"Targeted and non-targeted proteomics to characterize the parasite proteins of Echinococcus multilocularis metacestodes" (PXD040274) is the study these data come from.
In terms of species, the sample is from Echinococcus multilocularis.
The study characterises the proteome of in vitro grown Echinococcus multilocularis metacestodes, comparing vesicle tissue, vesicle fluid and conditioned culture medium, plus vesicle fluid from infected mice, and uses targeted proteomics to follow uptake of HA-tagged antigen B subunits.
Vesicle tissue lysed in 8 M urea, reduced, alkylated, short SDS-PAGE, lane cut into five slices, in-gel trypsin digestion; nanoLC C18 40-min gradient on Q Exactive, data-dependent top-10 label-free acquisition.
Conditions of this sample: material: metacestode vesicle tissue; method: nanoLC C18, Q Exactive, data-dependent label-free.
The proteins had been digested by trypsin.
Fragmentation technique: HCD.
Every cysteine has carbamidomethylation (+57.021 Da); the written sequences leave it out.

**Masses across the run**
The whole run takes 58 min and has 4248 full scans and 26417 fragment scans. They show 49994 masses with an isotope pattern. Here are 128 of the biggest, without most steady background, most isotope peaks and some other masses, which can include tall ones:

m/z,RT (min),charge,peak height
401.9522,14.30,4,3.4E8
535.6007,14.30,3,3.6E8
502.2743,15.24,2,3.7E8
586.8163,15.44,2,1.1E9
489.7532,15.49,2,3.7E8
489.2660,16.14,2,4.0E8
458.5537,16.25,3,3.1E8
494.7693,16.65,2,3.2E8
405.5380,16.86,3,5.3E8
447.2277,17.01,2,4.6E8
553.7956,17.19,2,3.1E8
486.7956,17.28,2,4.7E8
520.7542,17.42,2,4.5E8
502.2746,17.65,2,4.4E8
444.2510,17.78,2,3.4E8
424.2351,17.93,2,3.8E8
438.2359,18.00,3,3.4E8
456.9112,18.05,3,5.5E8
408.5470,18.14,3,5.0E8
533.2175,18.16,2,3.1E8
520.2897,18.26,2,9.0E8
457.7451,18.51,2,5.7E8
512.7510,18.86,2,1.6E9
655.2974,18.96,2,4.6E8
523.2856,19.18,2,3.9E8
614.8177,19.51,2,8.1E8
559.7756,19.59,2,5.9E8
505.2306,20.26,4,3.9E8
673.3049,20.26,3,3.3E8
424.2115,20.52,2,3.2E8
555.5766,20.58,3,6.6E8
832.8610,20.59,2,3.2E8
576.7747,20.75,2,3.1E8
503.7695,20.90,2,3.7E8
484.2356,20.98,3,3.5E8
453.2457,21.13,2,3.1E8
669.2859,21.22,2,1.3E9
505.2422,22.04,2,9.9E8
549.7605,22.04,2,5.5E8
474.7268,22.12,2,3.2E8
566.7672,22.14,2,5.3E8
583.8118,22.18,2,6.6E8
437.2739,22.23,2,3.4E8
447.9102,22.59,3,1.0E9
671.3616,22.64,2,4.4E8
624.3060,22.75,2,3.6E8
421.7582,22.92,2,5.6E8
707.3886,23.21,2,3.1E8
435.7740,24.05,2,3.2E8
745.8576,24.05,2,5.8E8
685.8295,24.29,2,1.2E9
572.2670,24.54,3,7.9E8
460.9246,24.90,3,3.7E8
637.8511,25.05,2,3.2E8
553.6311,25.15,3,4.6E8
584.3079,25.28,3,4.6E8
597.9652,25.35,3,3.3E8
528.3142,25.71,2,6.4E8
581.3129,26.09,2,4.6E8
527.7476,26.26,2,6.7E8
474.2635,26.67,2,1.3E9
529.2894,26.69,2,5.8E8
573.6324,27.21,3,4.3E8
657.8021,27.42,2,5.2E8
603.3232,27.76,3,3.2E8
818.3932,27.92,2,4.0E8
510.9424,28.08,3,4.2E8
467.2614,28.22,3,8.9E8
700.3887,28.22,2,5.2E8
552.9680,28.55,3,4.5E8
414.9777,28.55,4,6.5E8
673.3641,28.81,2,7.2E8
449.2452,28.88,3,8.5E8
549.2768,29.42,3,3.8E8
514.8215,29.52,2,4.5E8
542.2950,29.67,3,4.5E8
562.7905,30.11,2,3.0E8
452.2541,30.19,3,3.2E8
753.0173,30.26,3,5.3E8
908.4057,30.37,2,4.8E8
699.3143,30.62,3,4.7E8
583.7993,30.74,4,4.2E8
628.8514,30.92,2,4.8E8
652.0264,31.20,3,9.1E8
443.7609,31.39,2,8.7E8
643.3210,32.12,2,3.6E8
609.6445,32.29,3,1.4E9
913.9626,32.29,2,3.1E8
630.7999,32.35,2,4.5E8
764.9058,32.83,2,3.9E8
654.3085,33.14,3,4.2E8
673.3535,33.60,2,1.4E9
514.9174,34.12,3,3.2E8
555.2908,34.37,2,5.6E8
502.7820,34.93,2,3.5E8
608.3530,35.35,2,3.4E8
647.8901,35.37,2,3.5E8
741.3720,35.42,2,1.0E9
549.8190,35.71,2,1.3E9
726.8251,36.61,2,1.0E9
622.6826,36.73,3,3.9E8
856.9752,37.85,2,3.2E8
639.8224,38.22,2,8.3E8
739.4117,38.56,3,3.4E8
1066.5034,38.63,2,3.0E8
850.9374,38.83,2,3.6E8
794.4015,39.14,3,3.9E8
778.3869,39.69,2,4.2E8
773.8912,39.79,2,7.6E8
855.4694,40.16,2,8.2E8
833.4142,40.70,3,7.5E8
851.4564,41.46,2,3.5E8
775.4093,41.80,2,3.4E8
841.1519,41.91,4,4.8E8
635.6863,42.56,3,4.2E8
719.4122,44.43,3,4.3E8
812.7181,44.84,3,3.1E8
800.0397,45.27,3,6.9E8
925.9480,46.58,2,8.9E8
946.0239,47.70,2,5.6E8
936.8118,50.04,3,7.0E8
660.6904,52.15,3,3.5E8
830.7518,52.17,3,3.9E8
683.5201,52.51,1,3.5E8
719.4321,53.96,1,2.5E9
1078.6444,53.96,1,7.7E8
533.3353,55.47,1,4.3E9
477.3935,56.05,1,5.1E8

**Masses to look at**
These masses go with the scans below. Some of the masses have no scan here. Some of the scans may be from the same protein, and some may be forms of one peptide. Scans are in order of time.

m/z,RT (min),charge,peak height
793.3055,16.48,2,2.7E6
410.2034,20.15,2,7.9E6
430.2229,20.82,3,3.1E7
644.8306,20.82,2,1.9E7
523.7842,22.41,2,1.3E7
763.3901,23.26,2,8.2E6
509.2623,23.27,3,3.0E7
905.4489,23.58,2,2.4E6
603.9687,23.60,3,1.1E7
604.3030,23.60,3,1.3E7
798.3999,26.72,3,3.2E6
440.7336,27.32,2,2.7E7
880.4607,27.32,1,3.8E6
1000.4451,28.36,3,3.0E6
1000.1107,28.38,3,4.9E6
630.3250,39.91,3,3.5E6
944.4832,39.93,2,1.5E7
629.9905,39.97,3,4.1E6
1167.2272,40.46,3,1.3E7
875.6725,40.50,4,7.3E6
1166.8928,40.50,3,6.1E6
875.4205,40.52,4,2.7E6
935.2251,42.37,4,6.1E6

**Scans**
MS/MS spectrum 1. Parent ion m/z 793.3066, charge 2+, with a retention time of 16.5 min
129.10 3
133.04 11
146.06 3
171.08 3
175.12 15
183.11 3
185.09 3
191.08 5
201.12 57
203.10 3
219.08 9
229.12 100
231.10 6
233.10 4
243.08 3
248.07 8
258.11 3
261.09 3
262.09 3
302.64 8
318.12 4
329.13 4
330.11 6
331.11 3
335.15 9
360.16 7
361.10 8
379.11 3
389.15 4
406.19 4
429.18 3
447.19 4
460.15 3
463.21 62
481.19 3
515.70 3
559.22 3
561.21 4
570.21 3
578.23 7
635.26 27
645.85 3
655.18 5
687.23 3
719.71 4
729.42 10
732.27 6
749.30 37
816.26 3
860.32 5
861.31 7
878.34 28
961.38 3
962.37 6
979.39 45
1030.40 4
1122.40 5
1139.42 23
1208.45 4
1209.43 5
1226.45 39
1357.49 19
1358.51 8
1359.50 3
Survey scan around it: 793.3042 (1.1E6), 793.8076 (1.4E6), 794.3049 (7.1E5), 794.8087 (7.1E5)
Peaks accounted for: 175.12: y(1), 335.15: y(2), 406.19: y(3), 463.21: y(4), 578.23: y(5), 635.26: y(6), 749.30: y(7), 878.34: y(8), 979.39: y(9), 1139.42: y(10), 570.21: y(10)^2, 1226.45: y(11), 1357.49: y(12), 229.12: b(2), 360.16: b(3), 447.19: b(4), 318.12: y(2)-17, 561.21: y(5)-17, 732.27: y(7)-17, 860.32: y(8)-18, 861.31: y(8)-17, 961.38: y(9)-18, 962.37: y(9)-17, 481.19: y(9)-18^2, 1122.40: y(10)-17, 1208.45: y(11)-18, 1209.43: y(11)-17, 429.18: b(4)-18, 201.12: a(2), 191.08: int MS-28, 203.10: int TE-28, 219.08: int MS, 231.10: int TE, 233.10: int EM-28, 243.08: int EM-18, 248.07: int SC, 261.09: int EM, 262.09: int CT, 361.10: int MSC-18, 379.11: int MSC, 133.04: immonium C(cam)
Best match: VEMSCTENGDGACR
Confidence: 99%
Also possible: none close
Protein: Filamin (EmuJ_000859700, A0A068YFL8)

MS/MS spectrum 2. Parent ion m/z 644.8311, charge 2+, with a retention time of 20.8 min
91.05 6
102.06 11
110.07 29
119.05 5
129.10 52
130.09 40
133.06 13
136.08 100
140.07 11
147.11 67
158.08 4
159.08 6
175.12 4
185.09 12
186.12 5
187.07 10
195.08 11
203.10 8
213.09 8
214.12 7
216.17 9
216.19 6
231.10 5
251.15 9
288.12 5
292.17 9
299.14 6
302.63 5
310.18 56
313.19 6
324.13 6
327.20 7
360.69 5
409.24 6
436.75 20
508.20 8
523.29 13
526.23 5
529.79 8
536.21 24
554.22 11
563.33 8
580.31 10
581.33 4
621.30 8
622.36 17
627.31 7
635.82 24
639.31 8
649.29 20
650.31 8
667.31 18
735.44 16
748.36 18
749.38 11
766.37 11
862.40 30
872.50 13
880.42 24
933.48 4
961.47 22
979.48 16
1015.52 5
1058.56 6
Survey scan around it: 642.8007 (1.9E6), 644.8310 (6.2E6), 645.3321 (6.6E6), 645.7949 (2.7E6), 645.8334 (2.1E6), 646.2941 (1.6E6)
Peaks accounted for: 147.11: y(1), 310.18: y(2), 409.24: y(3), 523.29: y(4), 622.36: y(5), 735.44: y(6), 872.50: y(7), 436.75: y(7)^2, 1058.56: y(9), 529.79: y(9)^2, 580.31: y(10)^2, 231.10: b(2), 288.12: b(3), 554.22: b(5), 667.31: b(6), 766.37: b(7), 880.42: b(8), 979.48: b(9), 129.10: y(1)-18, 130.09: y(1)-17, 292.17: y(2)-18, 213.09: b(2)-18, 536.21: b(5)-18, 649.29: b(6)-18, 748.36: b(7)-18, 862.40: b(8)-18, 961.47: b(9)-18, 102.06: a(1), 203.10: a(2), 526.23: a(5), 639.31: a(6), 635.82: precursor-18^2, 159.08: int TG, 186.12: int VN-28, 187.07: int GE, 214.12: int VN, 251.15: int HL, 313.19: int VNV, 324.13: int GEH, 327.20: int LVN, 110.07: immonium H, 136.08: immonium Y
Best match: ETGEHLVNVYK
Confidence: 99%
Also possible: none close
Protein: Filamin (EmuJ_000859700, A0A068YFL8)

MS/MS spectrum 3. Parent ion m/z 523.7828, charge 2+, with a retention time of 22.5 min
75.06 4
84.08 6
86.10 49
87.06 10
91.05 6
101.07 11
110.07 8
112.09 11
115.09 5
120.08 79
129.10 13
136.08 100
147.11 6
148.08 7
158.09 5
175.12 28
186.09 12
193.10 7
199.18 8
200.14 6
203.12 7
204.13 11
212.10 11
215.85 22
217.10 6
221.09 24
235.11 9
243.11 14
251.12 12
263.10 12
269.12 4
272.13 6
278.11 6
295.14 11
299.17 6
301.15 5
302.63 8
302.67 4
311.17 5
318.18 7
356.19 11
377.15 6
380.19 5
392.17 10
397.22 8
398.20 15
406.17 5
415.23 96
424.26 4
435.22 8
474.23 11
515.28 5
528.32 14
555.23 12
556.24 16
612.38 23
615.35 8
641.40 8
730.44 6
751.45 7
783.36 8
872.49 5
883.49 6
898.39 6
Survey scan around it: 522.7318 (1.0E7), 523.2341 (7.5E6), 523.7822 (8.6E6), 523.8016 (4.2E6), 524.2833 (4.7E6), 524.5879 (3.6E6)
Peaks accounted for: 147.11: y(1), 204.13: y(2), 318.18: y(3), 415.23: y(4), 528.32: y(5), 641.40: y(6), 883.49: y(9), 221.09: b(2), 278.11: b(3), 406.17: b(4), 129.10: y(1)-18, 301.15: y(3)-17, 397.22: y(4)-18, 398.20: y(4)-17, 193.10: a(2), 158.09: int GQ-28, 186.09: int GQ, 212.10: int PN, 243.11: int GGQ, 269.12: int PNG, 299.17: int GQL, 356.19: int GGQL, 84.08: immonium K-17, 86.10: immonium L/I, 87.06: immonium N, 101.07: immonium Q, 136.08: immonium Y
Best match: YGGQLIPNGK
Confidence: 99%
Also possible: none close
Protein: Filamin (EmuJ_000859700, A0A068YFL8)

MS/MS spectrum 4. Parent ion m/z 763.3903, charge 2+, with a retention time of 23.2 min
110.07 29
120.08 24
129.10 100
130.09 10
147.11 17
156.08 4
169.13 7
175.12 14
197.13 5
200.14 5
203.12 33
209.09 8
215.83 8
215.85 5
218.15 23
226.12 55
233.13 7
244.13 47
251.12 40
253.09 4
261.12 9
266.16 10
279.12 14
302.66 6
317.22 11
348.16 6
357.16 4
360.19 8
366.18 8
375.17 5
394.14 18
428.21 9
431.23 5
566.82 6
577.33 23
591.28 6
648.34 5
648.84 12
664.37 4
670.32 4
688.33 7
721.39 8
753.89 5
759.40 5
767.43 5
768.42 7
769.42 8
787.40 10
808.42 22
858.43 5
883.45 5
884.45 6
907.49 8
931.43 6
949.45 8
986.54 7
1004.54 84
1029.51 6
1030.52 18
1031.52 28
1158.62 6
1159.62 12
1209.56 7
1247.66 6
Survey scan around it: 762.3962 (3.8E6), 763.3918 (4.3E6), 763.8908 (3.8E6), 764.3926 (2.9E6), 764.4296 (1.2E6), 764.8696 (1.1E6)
Peaks accounted for: 147.11: y(1), 218.15: y(2), 317.22: y(3), 577.33: y(5), 664.37: y(6), 721.39: y(7), 808.42: y(8), 907.49: y(9), 1004.54: y(10), 566.82: y(11)^2, 1247.66: y(12), 279.12: b(2), 394.14: b(3), 949.45: b(9), 1209.56: b(11), 129.10: y(1)-18, 130.09: y(1)-17, 200.14: y(2)-18, 931.43: b(9)-18, 251.12: a(2), 226.12: int VSG-18, 244.13: int VSG, 360.19: int PYV, 375.17: int MDK, 428.21: int PVSGS, 431.23: int PYVA, 120.08: immonium F
Best match: FMDKPVSGSPYVAK
Confidence: 99%
Also possible: none close
Protein: Filamin (EmuJ_000859700, A0A068YFL8)

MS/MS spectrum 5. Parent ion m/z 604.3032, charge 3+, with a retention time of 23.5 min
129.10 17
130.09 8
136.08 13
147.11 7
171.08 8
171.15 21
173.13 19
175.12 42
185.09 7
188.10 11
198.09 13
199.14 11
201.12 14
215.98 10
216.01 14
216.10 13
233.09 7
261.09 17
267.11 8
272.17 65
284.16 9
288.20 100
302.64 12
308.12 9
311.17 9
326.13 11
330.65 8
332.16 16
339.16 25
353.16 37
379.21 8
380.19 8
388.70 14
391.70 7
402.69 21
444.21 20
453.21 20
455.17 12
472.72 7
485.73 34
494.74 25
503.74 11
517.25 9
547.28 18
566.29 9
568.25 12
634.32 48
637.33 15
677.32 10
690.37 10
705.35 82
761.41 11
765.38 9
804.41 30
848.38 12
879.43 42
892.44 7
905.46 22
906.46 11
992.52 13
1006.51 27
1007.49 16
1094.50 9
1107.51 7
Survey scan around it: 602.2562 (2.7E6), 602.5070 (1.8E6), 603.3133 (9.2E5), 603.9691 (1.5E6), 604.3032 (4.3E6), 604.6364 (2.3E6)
Peaks accounted for: 175.12: y(1), 288.20: y(2), 547.28: y(5), 634.32: y(6), 705.35: y(7), 804.41: y(8), 905.46: y(9), 1006.51: y(10), 326.13: b(3), 455.17: b(4), 568.25: b(5), 353.16: b(6)^2, 402.69: b(7)^2, 453.21: b(8)^2, 503.74: b(9)^2, 308.12: b(3)-18, 444.21: b(8)-18^2, 494.74: b(9)-18^2, 173.13: int VT-28, 198.09: int ASG-18, 201.12: int VT, 216.10: int ASG, 267.11: int HE, 380.19: int HEL, 517.25: int HELH
Best match: GMHELHVTTVASGSDLR at M+1
Confidence: 99%
Also possible: none close
Protein: Filamin (EmuJ_000859700, A0A068YFL8)

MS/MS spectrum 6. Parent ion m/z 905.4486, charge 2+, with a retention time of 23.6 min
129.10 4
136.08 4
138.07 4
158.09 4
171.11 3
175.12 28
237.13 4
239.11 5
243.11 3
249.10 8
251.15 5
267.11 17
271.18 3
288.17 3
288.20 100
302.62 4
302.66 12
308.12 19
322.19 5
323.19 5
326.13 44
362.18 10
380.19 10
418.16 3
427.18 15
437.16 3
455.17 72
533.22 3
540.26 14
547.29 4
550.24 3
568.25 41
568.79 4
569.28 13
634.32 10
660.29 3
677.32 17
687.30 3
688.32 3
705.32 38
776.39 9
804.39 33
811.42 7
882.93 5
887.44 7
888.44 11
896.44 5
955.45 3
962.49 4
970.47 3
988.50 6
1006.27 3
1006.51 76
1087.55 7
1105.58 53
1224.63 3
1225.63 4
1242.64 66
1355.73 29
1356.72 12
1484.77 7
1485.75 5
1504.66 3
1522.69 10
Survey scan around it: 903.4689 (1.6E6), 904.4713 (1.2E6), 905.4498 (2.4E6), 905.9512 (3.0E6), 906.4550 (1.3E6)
Peaks accounted for: 175.12: y(1), 288.20: y(2), 547.29: y(5), 634.32: y(6), 1006.51: y(10), 1105.58: y(11), 1242.64: y(12), 1355.73: y(13), 1484.77: y(14), 811.42: y(15)^2, 326.13: b(3), 455.17: b(4), 568.25: b(5), 705.32: b(6), 804.39: b(7), 1522.69: b(15), 158.09: y(1)-17, 271.18: y(2)-17, 688.32: y(7)-17, 888.44: y(9)-17, 988.50: y(10)-18, 1224.63: y(12)-18, 1225.63: y(12)-17, 308.12: b(3)-18, 437.16: b(4)-18, 550.24: b(5)-18, 687.30: b(6)-18, 427.18: a(4), 540.26: a(5), 677.32: a(6), 776.39: a(7), 896.44: precursor-18^2, 171.11: int VA, 237.13: int HV, 239.11: int HE-28, 249.10: int HE-18, 251.15: int LH, 267.11: int HE, 362.18: int HEL-18, 380.19: int HEL
Best match: GMHELHVTTVASGSDLR
Confidence: 99%
Also possible: none close
Protein: Filamin (EmuJ_000859700, A0A068YFL8)

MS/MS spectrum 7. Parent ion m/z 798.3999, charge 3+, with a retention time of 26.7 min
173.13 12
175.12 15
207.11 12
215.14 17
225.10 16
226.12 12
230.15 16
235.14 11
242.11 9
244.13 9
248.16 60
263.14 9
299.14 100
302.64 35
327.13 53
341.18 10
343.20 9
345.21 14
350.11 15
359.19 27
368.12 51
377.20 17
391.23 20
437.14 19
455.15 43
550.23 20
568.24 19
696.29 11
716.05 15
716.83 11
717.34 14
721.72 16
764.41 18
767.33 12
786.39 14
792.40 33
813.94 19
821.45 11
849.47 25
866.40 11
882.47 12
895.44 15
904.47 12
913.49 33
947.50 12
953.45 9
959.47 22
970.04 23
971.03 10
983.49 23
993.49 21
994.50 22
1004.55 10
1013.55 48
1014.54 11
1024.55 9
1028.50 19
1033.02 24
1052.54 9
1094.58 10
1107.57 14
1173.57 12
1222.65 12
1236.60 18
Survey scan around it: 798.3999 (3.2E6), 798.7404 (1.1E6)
Peaks accounted for: 248.16: y(2), 377.20: y(3), 1173.57: y(11), 764.41: y(14)^2, 813.94: y(15)^2, 849.47: y(16)^2, 913.49: y(17)^2, 970.04: y(18)^2, 1013.55: y(19)^2, 721.72: y(20)^3, 368.12: b(3), 455.15: b(4), 568.24: b(5), 696.29: b(6), 767.33: b(7), 866.40: b(8), 895.44: b(17)^2, 959.47: b(18)^2, 230.15: y(2)-18, 359.19: y(3)-18, 904.47: y(17)-18^2, 1004.55: y(19)-18^2, 350.11: b(3)-18, 437.14: b(4)-18, 550.23: b(5)-18, 792.40: precursor-18^3, 225.10: int HS, 226.12: int SGV-18, 242.11: int PSG, 244.13: int SGV, 341.18: int PSGV
Best match: DDHSLQAVVVRPSGVNDQVETK
Confidence: 90%
Also possible: none close
Protein: Filamin (EmuJ_000859700, A0A068YFL8)

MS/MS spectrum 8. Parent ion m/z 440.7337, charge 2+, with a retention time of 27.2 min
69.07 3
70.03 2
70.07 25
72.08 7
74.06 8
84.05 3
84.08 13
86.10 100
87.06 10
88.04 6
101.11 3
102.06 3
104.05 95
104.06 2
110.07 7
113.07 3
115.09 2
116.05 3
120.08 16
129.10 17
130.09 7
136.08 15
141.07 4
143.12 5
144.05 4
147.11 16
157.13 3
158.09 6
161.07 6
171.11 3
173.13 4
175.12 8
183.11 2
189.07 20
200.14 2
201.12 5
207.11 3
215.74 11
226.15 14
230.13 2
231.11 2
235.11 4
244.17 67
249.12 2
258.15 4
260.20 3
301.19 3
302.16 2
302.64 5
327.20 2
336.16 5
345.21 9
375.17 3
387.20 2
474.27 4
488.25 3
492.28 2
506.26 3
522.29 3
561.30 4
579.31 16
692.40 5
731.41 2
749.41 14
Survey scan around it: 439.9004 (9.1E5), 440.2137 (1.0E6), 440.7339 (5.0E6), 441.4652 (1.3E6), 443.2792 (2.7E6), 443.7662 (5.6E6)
Peaks accounted for: 147.11: y(1), 244.17: y(2), 345.21: y(3), 492.28: y(4), 579.31: y(5), 692.40: y(6), 749.41: y(7), 189.07: b(2), 302.16: b(3), 129.10: y(1)-18, 130.09: y(1)-17, 226.15: y(2)-18, 327.20: y(3)-18, 474.27: y(4)-18, 561.30: y(5)-18, 731.41: y(7)-18, 161.07: a(2), 143.12: int GI-28, 171.11: int GI, 173.13: int IS-28, 183.11: int IS-18, 201.12: int IS, 207.11: int SF-28, 231.11: int FT-18, 235.11: int SF, 249.12: int FT, 258.15: int GIS, 336.16: int SFT, 70.07: immonium P, 74.06: immonium T, 84.08: immonium K-17, 86.10: immonium L/I, 101.11: immonium K, 104.05: immonium M, 120.08: immonium F
Best match: MGISFTPK
Confidence: 99%
Also possible: none close
Protein: Filamin (EmuJ_000859700, A0A068YFL8)

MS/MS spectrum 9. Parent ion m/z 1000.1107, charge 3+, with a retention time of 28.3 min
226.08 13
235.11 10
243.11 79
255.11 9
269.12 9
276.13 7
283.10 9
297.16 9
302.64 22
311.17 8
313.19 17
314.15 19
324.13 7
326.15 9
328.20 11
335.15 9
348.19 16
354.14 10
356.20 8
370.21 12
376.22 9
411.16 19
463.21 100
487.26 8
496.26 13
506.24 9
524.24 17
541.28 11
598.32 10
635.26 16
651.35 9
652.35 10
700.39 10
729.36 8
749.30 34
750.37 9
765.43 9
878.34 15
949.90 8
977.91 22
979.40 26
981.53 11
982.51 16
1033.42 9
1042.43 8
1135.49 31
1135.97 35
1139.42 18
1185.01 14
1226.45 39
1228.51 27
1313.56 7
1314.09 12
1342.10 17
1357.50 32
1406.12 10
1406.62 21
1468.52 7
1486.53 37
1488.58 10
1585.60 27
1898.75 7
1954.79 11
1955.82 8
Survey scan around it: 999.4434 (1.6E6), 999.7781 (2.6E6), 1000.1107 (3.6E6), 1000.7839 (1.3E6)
Peaks accounted for: 335.15: y(2), 463.21: y(4), 635.26: y(6), 749.30: y(7), 878.34: y(8), 979.40: y(9), 1139.42: y(10), 1226.45: y(11), 1357.50: y(12), 1486.53: y(13), 1585.60: y(14), 1954.79: y(18), 977.91: y(18)^2, 1042.43: y(19)^2, 1135.49: y(21)^2, 1185.01: y(22)^2, 1228.51: y(23)^2, 1313.56: y(25)^2, 1342.10: y(26)^2, 1406.12: y(28)^2, 243.11: b(3), 314.15: b(4), 541.28: b(7), 1468.52: y(13)-18, 1033.42: y(19)-18^2, 226.08: b(3)-17, 354.14: b(5)-17, 411.16: b(6)-17, 524.24: b(7)-17, 313.19: int PSK, 370.21: int GPSK, 1406.62: y(28)^2 M+1
Best match: NAGAGGLSVSVEGPSKVEMSCTENGDGACR at M+2
Confidence: 99%
Also possible: none close
Protein: Filamin (EmuJ_000859700, A0A068YFL8)

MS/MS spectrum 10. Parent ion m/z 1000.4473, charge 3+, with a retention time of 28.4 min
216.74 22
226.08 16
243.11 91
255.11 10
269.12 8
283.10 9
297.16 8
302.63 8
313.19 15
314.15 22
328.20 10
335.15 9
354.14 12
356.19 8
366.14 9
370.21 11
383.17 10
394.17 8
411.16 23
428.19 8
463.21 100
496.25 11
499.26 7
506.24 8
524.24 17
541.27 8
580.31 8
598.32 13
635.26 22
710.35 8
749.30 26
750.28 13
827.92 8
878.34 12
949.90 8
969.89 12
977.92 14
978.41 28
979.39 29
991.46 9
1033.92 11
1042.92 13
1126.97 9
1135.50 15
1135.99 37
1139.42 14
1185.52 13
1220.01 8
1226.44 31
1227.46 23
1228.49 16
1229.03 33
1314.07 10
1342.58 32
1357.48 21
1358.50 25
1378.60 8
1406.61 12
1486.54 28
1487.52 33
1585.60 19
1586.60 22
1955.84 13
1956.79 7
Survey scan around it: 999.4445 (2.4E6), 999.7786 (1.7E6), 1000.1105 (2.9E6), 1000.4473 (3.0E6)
Peaks accounted for: 335.15: y(2), 463.21: y(4), 635.26: y(6), 749.30: y(7), 878.34: y(8), 979.39: y(9), 1139.42: y(10), 1226.44: y(11), 1357.48: y(12), 1486.54: y(13), 1585.60: y(14), 977.92: y(18)^2, 1135.50: y(21)^2, 243.11: b(3), 314.15: b(4), 428.19: b(6), 541.27: b(7), 366.14: y(7)-18^2, 1033.92: y(19)-17^2, 1126.97: y(21)-17^2, 1220.01: y(23)-17^2, 226.08: b(3)-17, 354.14: b(5)-17, 411.16: b(6)-17, 524.24: b(7)-17, 710.35: b(9)-17, 313.19: int PSK, 370.21: int GPSK, 1358.50: y(12) M+1, 1586.60: y(14) M+1
Best match: NAGAGGLSVSVEGPSKVEMSCTENGDGACR at M+3
Confidence: 90%
Also possible: NAGAGGLSVSVEGPSKVEMSCTEN(deam)GDGACR at M+2 - 10%
The extra dalton could be deamidation or an isotope peak.
Protein: Filamin (EmuJ_000859700, A0A068YFL8)

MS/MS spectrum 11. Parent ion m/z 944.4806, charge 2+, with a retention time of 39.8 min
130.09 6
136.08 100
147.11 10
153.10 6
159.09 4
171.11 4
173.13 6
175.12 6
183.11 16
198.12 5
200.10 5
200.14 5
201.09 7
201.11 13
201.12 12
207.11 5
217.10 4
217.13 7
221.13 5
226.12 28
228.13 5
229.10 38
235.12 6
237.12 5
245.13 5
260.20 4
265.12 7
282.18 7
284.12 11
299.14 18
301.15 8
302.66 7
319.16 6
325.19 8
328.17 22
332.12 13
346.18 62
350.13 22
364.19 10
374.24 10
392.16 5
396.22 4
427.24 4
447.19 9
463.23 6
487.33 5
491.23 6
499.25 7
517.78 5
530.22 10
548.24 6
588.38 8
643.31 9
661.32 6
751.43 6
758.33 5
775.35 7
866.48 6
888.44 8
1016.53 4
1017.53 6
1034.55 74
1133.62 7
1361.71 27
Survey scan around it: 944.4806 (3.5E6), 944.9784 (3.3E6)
Peaks accounted for: 147.11: y(1), 260.20: y(2), 374.24: y(3), 588.38: y(5), 751.43: y(6), 1034.55: y(9), 517.78: y(9)^2, 1133.62: y(10), 1361.71: y(12), 201.12: b(2), 364.19: b(3), 130.09: y(1)-17, 1016.53: y(9)-18, 1017.53: y(9)-17, 183.11: b(2)-18, 346.18: b(3)-18, 173.13: a(2), 200.14: int IN-28, 201.11: int PM-28, 228.13: int IN, 229.10: int PM, 237.12: int TY-28, 265.12: int TY, 284.12: int PGE, 328.17: int PMV, 332.12: int GEY-18, 350.13: int GEY, 392.16: int YPM, 447.19: int PGEY, 491.23: int YPMV, 548.24: int PGEYT, 136.08: immonium Y
Best match: VTYYPMVPGEYTINLK
Confidence: 99%
Also possible: none close
Protein: Filamin (EmuJ_000859700, A0A068YFL8)

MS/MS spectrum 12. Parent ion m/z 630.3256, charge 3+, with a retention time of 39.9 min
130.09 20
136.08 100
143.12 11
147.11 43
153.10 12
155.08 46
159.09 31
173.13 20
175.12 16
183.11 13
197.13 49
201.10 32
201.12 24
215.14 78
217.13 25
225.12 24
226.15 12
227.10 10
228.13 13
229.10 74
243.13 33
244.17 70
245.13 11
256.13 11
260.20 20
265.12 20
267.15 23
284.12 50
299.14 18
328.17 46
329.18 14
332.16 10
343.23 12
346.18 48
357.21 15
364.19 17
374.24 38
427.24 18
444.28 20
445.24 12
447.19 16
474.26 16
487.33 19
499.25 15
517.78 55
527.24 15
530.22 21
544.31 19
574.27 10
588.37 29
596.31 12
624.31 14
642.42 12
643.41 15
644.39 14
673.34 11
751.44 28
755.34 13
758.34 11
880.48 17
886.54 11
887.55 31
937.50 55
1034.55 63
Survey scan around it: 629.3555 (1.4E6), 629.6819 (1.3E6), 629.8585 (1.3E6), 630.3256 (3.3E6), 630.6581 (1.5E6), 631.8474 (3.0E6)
Peaks accounted for: 147.11: y(1), 260.20: y(2), 374.24: y(3), 487.33: y(4), 244.17: y(4)^2, 588.37: y(5), 751.44: y(6), 880.48: y(7), 937.50: y(8), 1034.55: y(9), 517.78: y(9)^2, 201.12: b(2), 364.19: b(3), 624.31: b(5), 755.34: b(6), 130.09: y(1)-17, 357.21: y(3)-17, 183.11: b(2)-18, 346.18: b(3)-18, 173.13: a(2), 596.31: a(5), 155.08: int PG, 197.13: int VP, 201.10: int PM-28, 215.14: int TI, 228.13: int IN, 229.10: int PM, 265.12: int TY, 284.12: int PGE, 328.17: int PMV, 329.18: int TIN, 447.19: int PGEY, 136.08: immonium Y
Best match: VTYYPMVPGEYTINLK at M+1
Confidence: 99%
Also possible: none close
Protein: Filamin (EmuJ_000859700, A0A068YFL8)

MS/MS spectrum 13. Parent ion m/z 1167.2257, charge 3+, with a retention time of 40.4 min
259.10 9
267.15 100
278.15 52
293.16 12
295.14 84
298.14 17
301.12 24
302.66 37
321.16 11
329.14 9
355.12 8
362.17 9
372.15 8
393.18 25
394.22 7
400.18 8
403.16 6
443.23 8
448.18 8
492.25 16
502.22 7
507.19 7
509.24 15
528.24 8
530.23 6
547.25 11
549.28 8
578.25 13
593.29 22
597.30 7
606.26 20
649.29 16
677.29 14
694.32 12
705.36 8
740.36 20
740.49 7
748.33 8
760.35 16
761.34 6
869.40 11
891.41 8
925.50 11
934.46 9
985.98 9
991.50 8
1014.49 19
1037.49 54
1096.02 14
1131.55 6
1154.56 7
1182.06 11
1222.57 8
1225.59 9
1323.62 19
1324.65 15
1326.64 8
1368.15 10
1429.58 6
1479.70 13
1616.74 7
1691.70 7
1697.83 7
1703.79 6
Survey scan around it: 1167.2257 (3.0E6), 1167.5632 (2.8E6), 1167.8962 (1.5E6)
Peaks accounted for: 278.15: y(2), 393.18: y(3), 492.25: y(4), 593.29: y(5), 740.36: y(6), 869.40: y(7), 1037.49: y(9), 1222.57: y(11), 1323.62: y(12), 1479.70: y(14), 1703.79: y(16), 985.98: y(19)^2, 1014.49: y(20)^2, 1096.02: y(21)^2, 1131.55: y(22)^2, 1182.06: y(23)^2, 1324.65: y(26)^2, 1368.15: y(27)^2, 295.14: b(2), 394.22: b(3), 509.24: b(4), 694.32: b(6), 362.17: y(6)-17^2, 606.26: b(5)-17, 677.29: b(6)-17, 748.33: b(7)-17, 891.41: b(9)-18, 267.15: a(2), 298.14: int PAE, 301.12: int DNA, 329.14: int VDN, 372.15: int DNAA, 400.18: int VDNA, 549.28: int PGLSHG
Best match: FFVDNAASGN(deam)ITAYGPGLSHGVTGQPAEFTVDMK
Confidence: 60%
Also possible: FFVDNAASGNITAYGPGLSHGVTGQPAEFTVDMK at M+1 - 25%
The extra dalton could be deamidation or an isotope peak.
Protein: Filamin (EmuJ_000859700, A0A068YFL8)

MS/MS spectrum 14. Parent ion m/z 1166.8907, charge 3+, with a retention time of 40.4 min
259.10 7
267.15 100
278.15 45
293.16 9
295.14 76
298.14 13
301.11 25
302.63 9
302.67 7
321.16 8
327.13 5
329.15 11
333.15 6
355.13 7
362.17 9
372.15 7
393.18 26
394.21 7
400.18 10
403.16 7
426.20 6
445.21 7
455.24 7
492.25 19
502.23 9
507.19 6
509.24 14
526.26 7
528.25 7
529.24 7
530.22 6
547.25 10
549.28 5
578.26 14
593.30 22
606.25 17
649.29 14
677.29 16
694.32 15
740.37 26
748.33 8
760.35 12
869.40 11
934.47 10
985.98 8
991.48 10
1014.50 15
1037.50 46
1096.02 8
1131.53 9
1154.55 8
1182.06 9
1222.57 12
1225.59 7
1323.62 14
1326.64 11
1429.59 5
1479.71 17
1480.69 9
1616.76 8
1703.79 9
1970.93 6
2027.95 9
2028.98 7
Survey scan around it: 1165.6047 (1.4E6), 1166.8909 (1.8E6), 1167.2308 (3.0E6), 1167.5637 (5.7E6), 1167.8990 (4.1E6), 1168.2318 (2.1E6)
Peaks accounted for: 278.15: y(2), 393.18: y(3), 492.25: y(4), 593.30: y(5), 740.37: y(6), 869.40: y(7), 1037.50: y(9), 1222.57: y(11), 1323.62: y(12), 1479.71: y(14), 1616.76: y(15), 1703.79: y(16), 1970.93: y(19), 985.98: y(19)^2, 2027.95: y(20), 1014.50: y(20)^2, 1096.02: y(21)^2, 1131.53: y(22)^2, 1182.06: y(23)^2, 295.14: b(2), 394.21: b(3), 509.24: b(4), 694.32: b(6), 362.17: y(6)-17^2, 426.20: y(7)-18^2, 606.25: b(5)-17, 677.29: b(6)-17, 748.33: b(7)-17, 267.15: a(2), 259.10: int SGN, 298.14: int PAE, 301.11: int DNA, 329.15: int VDN, 372.15: int DNAA, 400.18: int VDNA, 445.21: int PAEF, 549.28: int PGLSHG
Best match: FFVDNAASGNITAYGPGLSHGVTGQPAEFTVDMK
Confidence: 99%
Also possible: none close
Protein: Filamin (EmuJ_000859700, A0A068YFL8)

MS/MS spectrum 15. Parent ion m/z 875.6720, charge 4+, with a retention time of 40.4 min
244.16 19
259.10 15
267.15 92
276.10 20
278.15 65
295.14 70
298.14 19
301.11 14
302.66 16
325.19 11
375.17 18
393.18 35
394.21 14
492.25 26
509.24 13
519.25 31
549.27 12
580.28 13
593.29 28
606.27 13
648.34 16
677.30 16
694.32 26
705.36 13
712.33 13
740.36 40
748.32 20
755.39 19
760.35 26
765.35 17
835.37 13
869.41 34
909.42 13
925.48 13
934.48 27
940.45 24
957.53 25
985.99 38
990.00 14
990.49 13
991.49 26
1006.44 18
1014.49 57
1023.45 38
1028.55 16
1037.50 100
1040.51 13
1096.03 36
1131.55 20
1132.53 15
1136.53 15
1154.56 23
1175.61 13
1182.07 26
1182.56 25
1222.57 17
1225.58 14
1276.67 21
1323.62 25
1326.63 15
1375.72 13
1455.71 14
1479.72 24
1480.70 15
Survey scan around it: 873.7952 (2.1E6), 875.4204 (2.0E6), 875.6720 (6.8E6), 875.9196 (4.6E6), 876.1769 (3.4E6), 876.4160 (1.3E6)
Peaks accounted for: 278.15: y(2), 393.18: y(3), 492.25: y(4), 593.29: y(5), 740.36: y(6), 869.41: y(7), 940.45: y(8), 1037.50: y(9), 519.25: y(9)^2, 1222.57: y(11), 1323.62: y(12), 1479.72: y(14), 985.99: y(19)^2, 1014.49: y(20)^2, 1096.03: y(21)^2, 1131.55: y(22)^2, 1182.07: y(23)^2, 295.14: b(2), 394.21: b(3), 509.24: b(4), 694.32: b(6), 765.35: b(7), 909.42: b(9), 1023.45: b(10), 1136.53: b(11), 375.17: y(3)-18, 677.30: b(6)-17, 748.32: b(7)-17, 835.37: b(8)-17, 1006.44: b(10)-17, 267.15: a(2), 259.10: int SGN, 298.14: int PAE, 301.11: int DNA, 325.19: int GPGL, 549.27: int PGLSHG
Best match: FFVDNAASGNITAYGPGLSHGVTGQPAEFTVDMK at M+1
Confidence: 99%
Also possible: none close
Protein: Filamin (EmuJ_000859700, A0A068YFL8)

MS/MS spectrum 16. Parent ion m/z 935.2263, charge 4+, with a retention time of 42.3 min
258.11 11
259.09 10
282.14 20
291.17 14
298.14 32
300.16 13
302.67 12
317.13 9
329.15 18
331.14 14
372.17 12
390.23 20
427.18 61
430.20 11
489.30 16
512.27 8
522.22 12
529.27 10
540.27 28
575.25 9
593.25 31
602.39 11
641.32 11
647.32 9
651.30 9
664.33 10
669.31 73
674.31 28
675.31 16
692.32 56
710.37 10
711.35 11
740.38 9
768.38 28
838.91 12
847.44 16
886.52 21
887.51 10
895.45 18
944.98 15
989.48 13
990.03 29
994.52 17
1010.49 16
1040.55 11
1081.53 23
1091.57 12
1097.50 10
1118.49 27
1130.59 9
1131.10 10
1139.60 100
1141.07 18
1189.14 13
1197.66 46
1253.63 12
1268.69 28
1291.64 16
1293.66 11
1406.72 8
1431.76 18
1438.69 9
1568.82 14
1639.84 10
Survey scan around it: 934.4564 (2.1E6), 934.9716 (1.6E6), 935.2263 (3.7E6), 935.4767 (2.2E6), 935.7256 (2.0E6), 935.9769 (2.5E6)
Peaks accounted for: 291.17: y(3), 390.23: y(4), 489.30: y(5), 602.39: y(6), 886.52: y(8), 1197.66: y(11), 1268.69: y(12), 1431.76: y(13), 1568.82: y(14), 1639.84: y(15), 990.03: y(18)^2, 1040.55: y(19)^2, 1139.60: y(21)^2, 1189.14: y(22)^2, 522.22: b(4), 593.25: b(5), 692.32: b(6), 1118.49: b(10), 1130.59: y(21)-18^2, 1131.10: y(21)-17^2, 575.25: b(5)-18, 674.31: b(6)-18, 675.31: b(6)-17, 664.33: a(6), 258.11: int QE, 259.09: int EE, 282.14: int EAV-18, 298.14: int PAE, 300.16: int EAV, 329.15: int QEA, 372.17: int EEL, 427.18: int PAEE, 540.27: int PAEEL, 669.31: int PAEELE, 711.35: int PIEAHY
Best match: YTQEAVPAEELEVPTTPIEAHYAPVDFHLVVSGK at M+1
Confidence: 99%
Also possible: none close
Protein: Filamin (EmuJ_000859700, A0A068YFL8)

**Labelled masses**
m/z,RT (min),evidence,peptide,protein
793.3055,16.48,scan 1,VEMSCTENGDGACR,Filamin (A0A068YFL8)
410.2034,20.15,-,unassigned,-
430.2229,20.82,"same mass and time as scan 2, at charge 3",ETGEHLVNVYK,Filamin (A0A068YFL8)
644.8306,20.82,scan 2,ETGEHLVNVYK,Filamin (A0A068YFL8)
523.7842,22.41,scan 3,YGGQLIPNGK,Filamin (A0A068YFL8)
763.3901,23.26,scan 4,FMDKPVSGSPYVAK,Filamin (A0A068YFL8)
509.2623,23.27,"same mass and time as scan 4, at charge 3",FMDKPVSGSPYVAK,Filamin (A0A068YFL8)
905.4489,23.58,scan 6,GMHELHVTTVASGSDLR,Filamin (A0A068YFL8)
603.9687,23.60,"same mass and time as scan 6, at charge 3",GMHELHVTTVASGSDLR,Filamin (A0A068YFL8)
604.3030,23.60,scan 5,GMHELHVTTVASGSDLR at M+1,Filamin (A0A068YFL8)
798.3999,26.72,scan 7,DDHSLQAVVVRPSGVNDQVETK,Filamin (A0A068YFL8)
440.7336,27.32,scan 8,MGISFTPK,Filamin (A0A068YFL8)
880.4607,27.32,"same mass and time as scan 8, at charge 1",MGISFTPK,Filamin (A0A068YFL8)
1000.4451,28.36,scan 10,NAGAGGLSVSVEGPSKVEMSCTENGDGACR at M+3,Filamin (A0A068YFL8)
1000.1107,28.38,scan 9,NAGAGGLSVSVEGPSKVEMSCTENGDGACR at M+2,Filamin (A0A068YFL8)
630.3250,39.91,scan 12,VTYYPMVPGEYTINLK at M+1,Filamin (A0A068YFL8)
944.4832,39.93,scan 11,VTYYPMVPGEYTINLK,Filamin (A0A068YFL8)
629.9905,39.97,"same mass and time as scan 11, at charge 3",VTYYPMVPGEYTINLK,Filamin (A0A068YFL8)
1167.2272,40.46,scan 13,FFVDNAASGN(deam)ITAYGPGLSHGVTGQPAEFTVDMK (uncertain),Filamin (A0A068YFL8)
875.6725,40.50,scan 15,FFVDNAASGNITAYGPGLSHGVTGQPAEFTVDMK at M+1,Filamin (A0A068YFL8)
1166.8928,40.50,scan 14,FFVDNAASGNITAYGPGLSHGVTGQPAEFTVDMK,Filamin (A0A068YFL8)
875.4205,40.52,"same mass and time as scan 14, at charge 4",FFVDNAASGNITAYGPGLSHGVTGQPAEFTVDMK,Filamin (A0A068YFL8)
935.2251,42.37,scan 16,YTQEAVPAEELEVPTTPIEAHYAPVDFHLVVSGK at M+1,Filamin (A0A068YFL8)

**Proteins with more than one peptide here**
- Scans 1, 2, 3, 4, 5, 6, 7, 8, 9, 10, 11, 12, 13, 14, 15 and 16: 11 peptides of Filamin (EmuJ_000859700, A0A068YFL8). These scans cover residues 1362-1427, 1444-1460, 1470-1563 and 1618-1636 of its 2346 residues.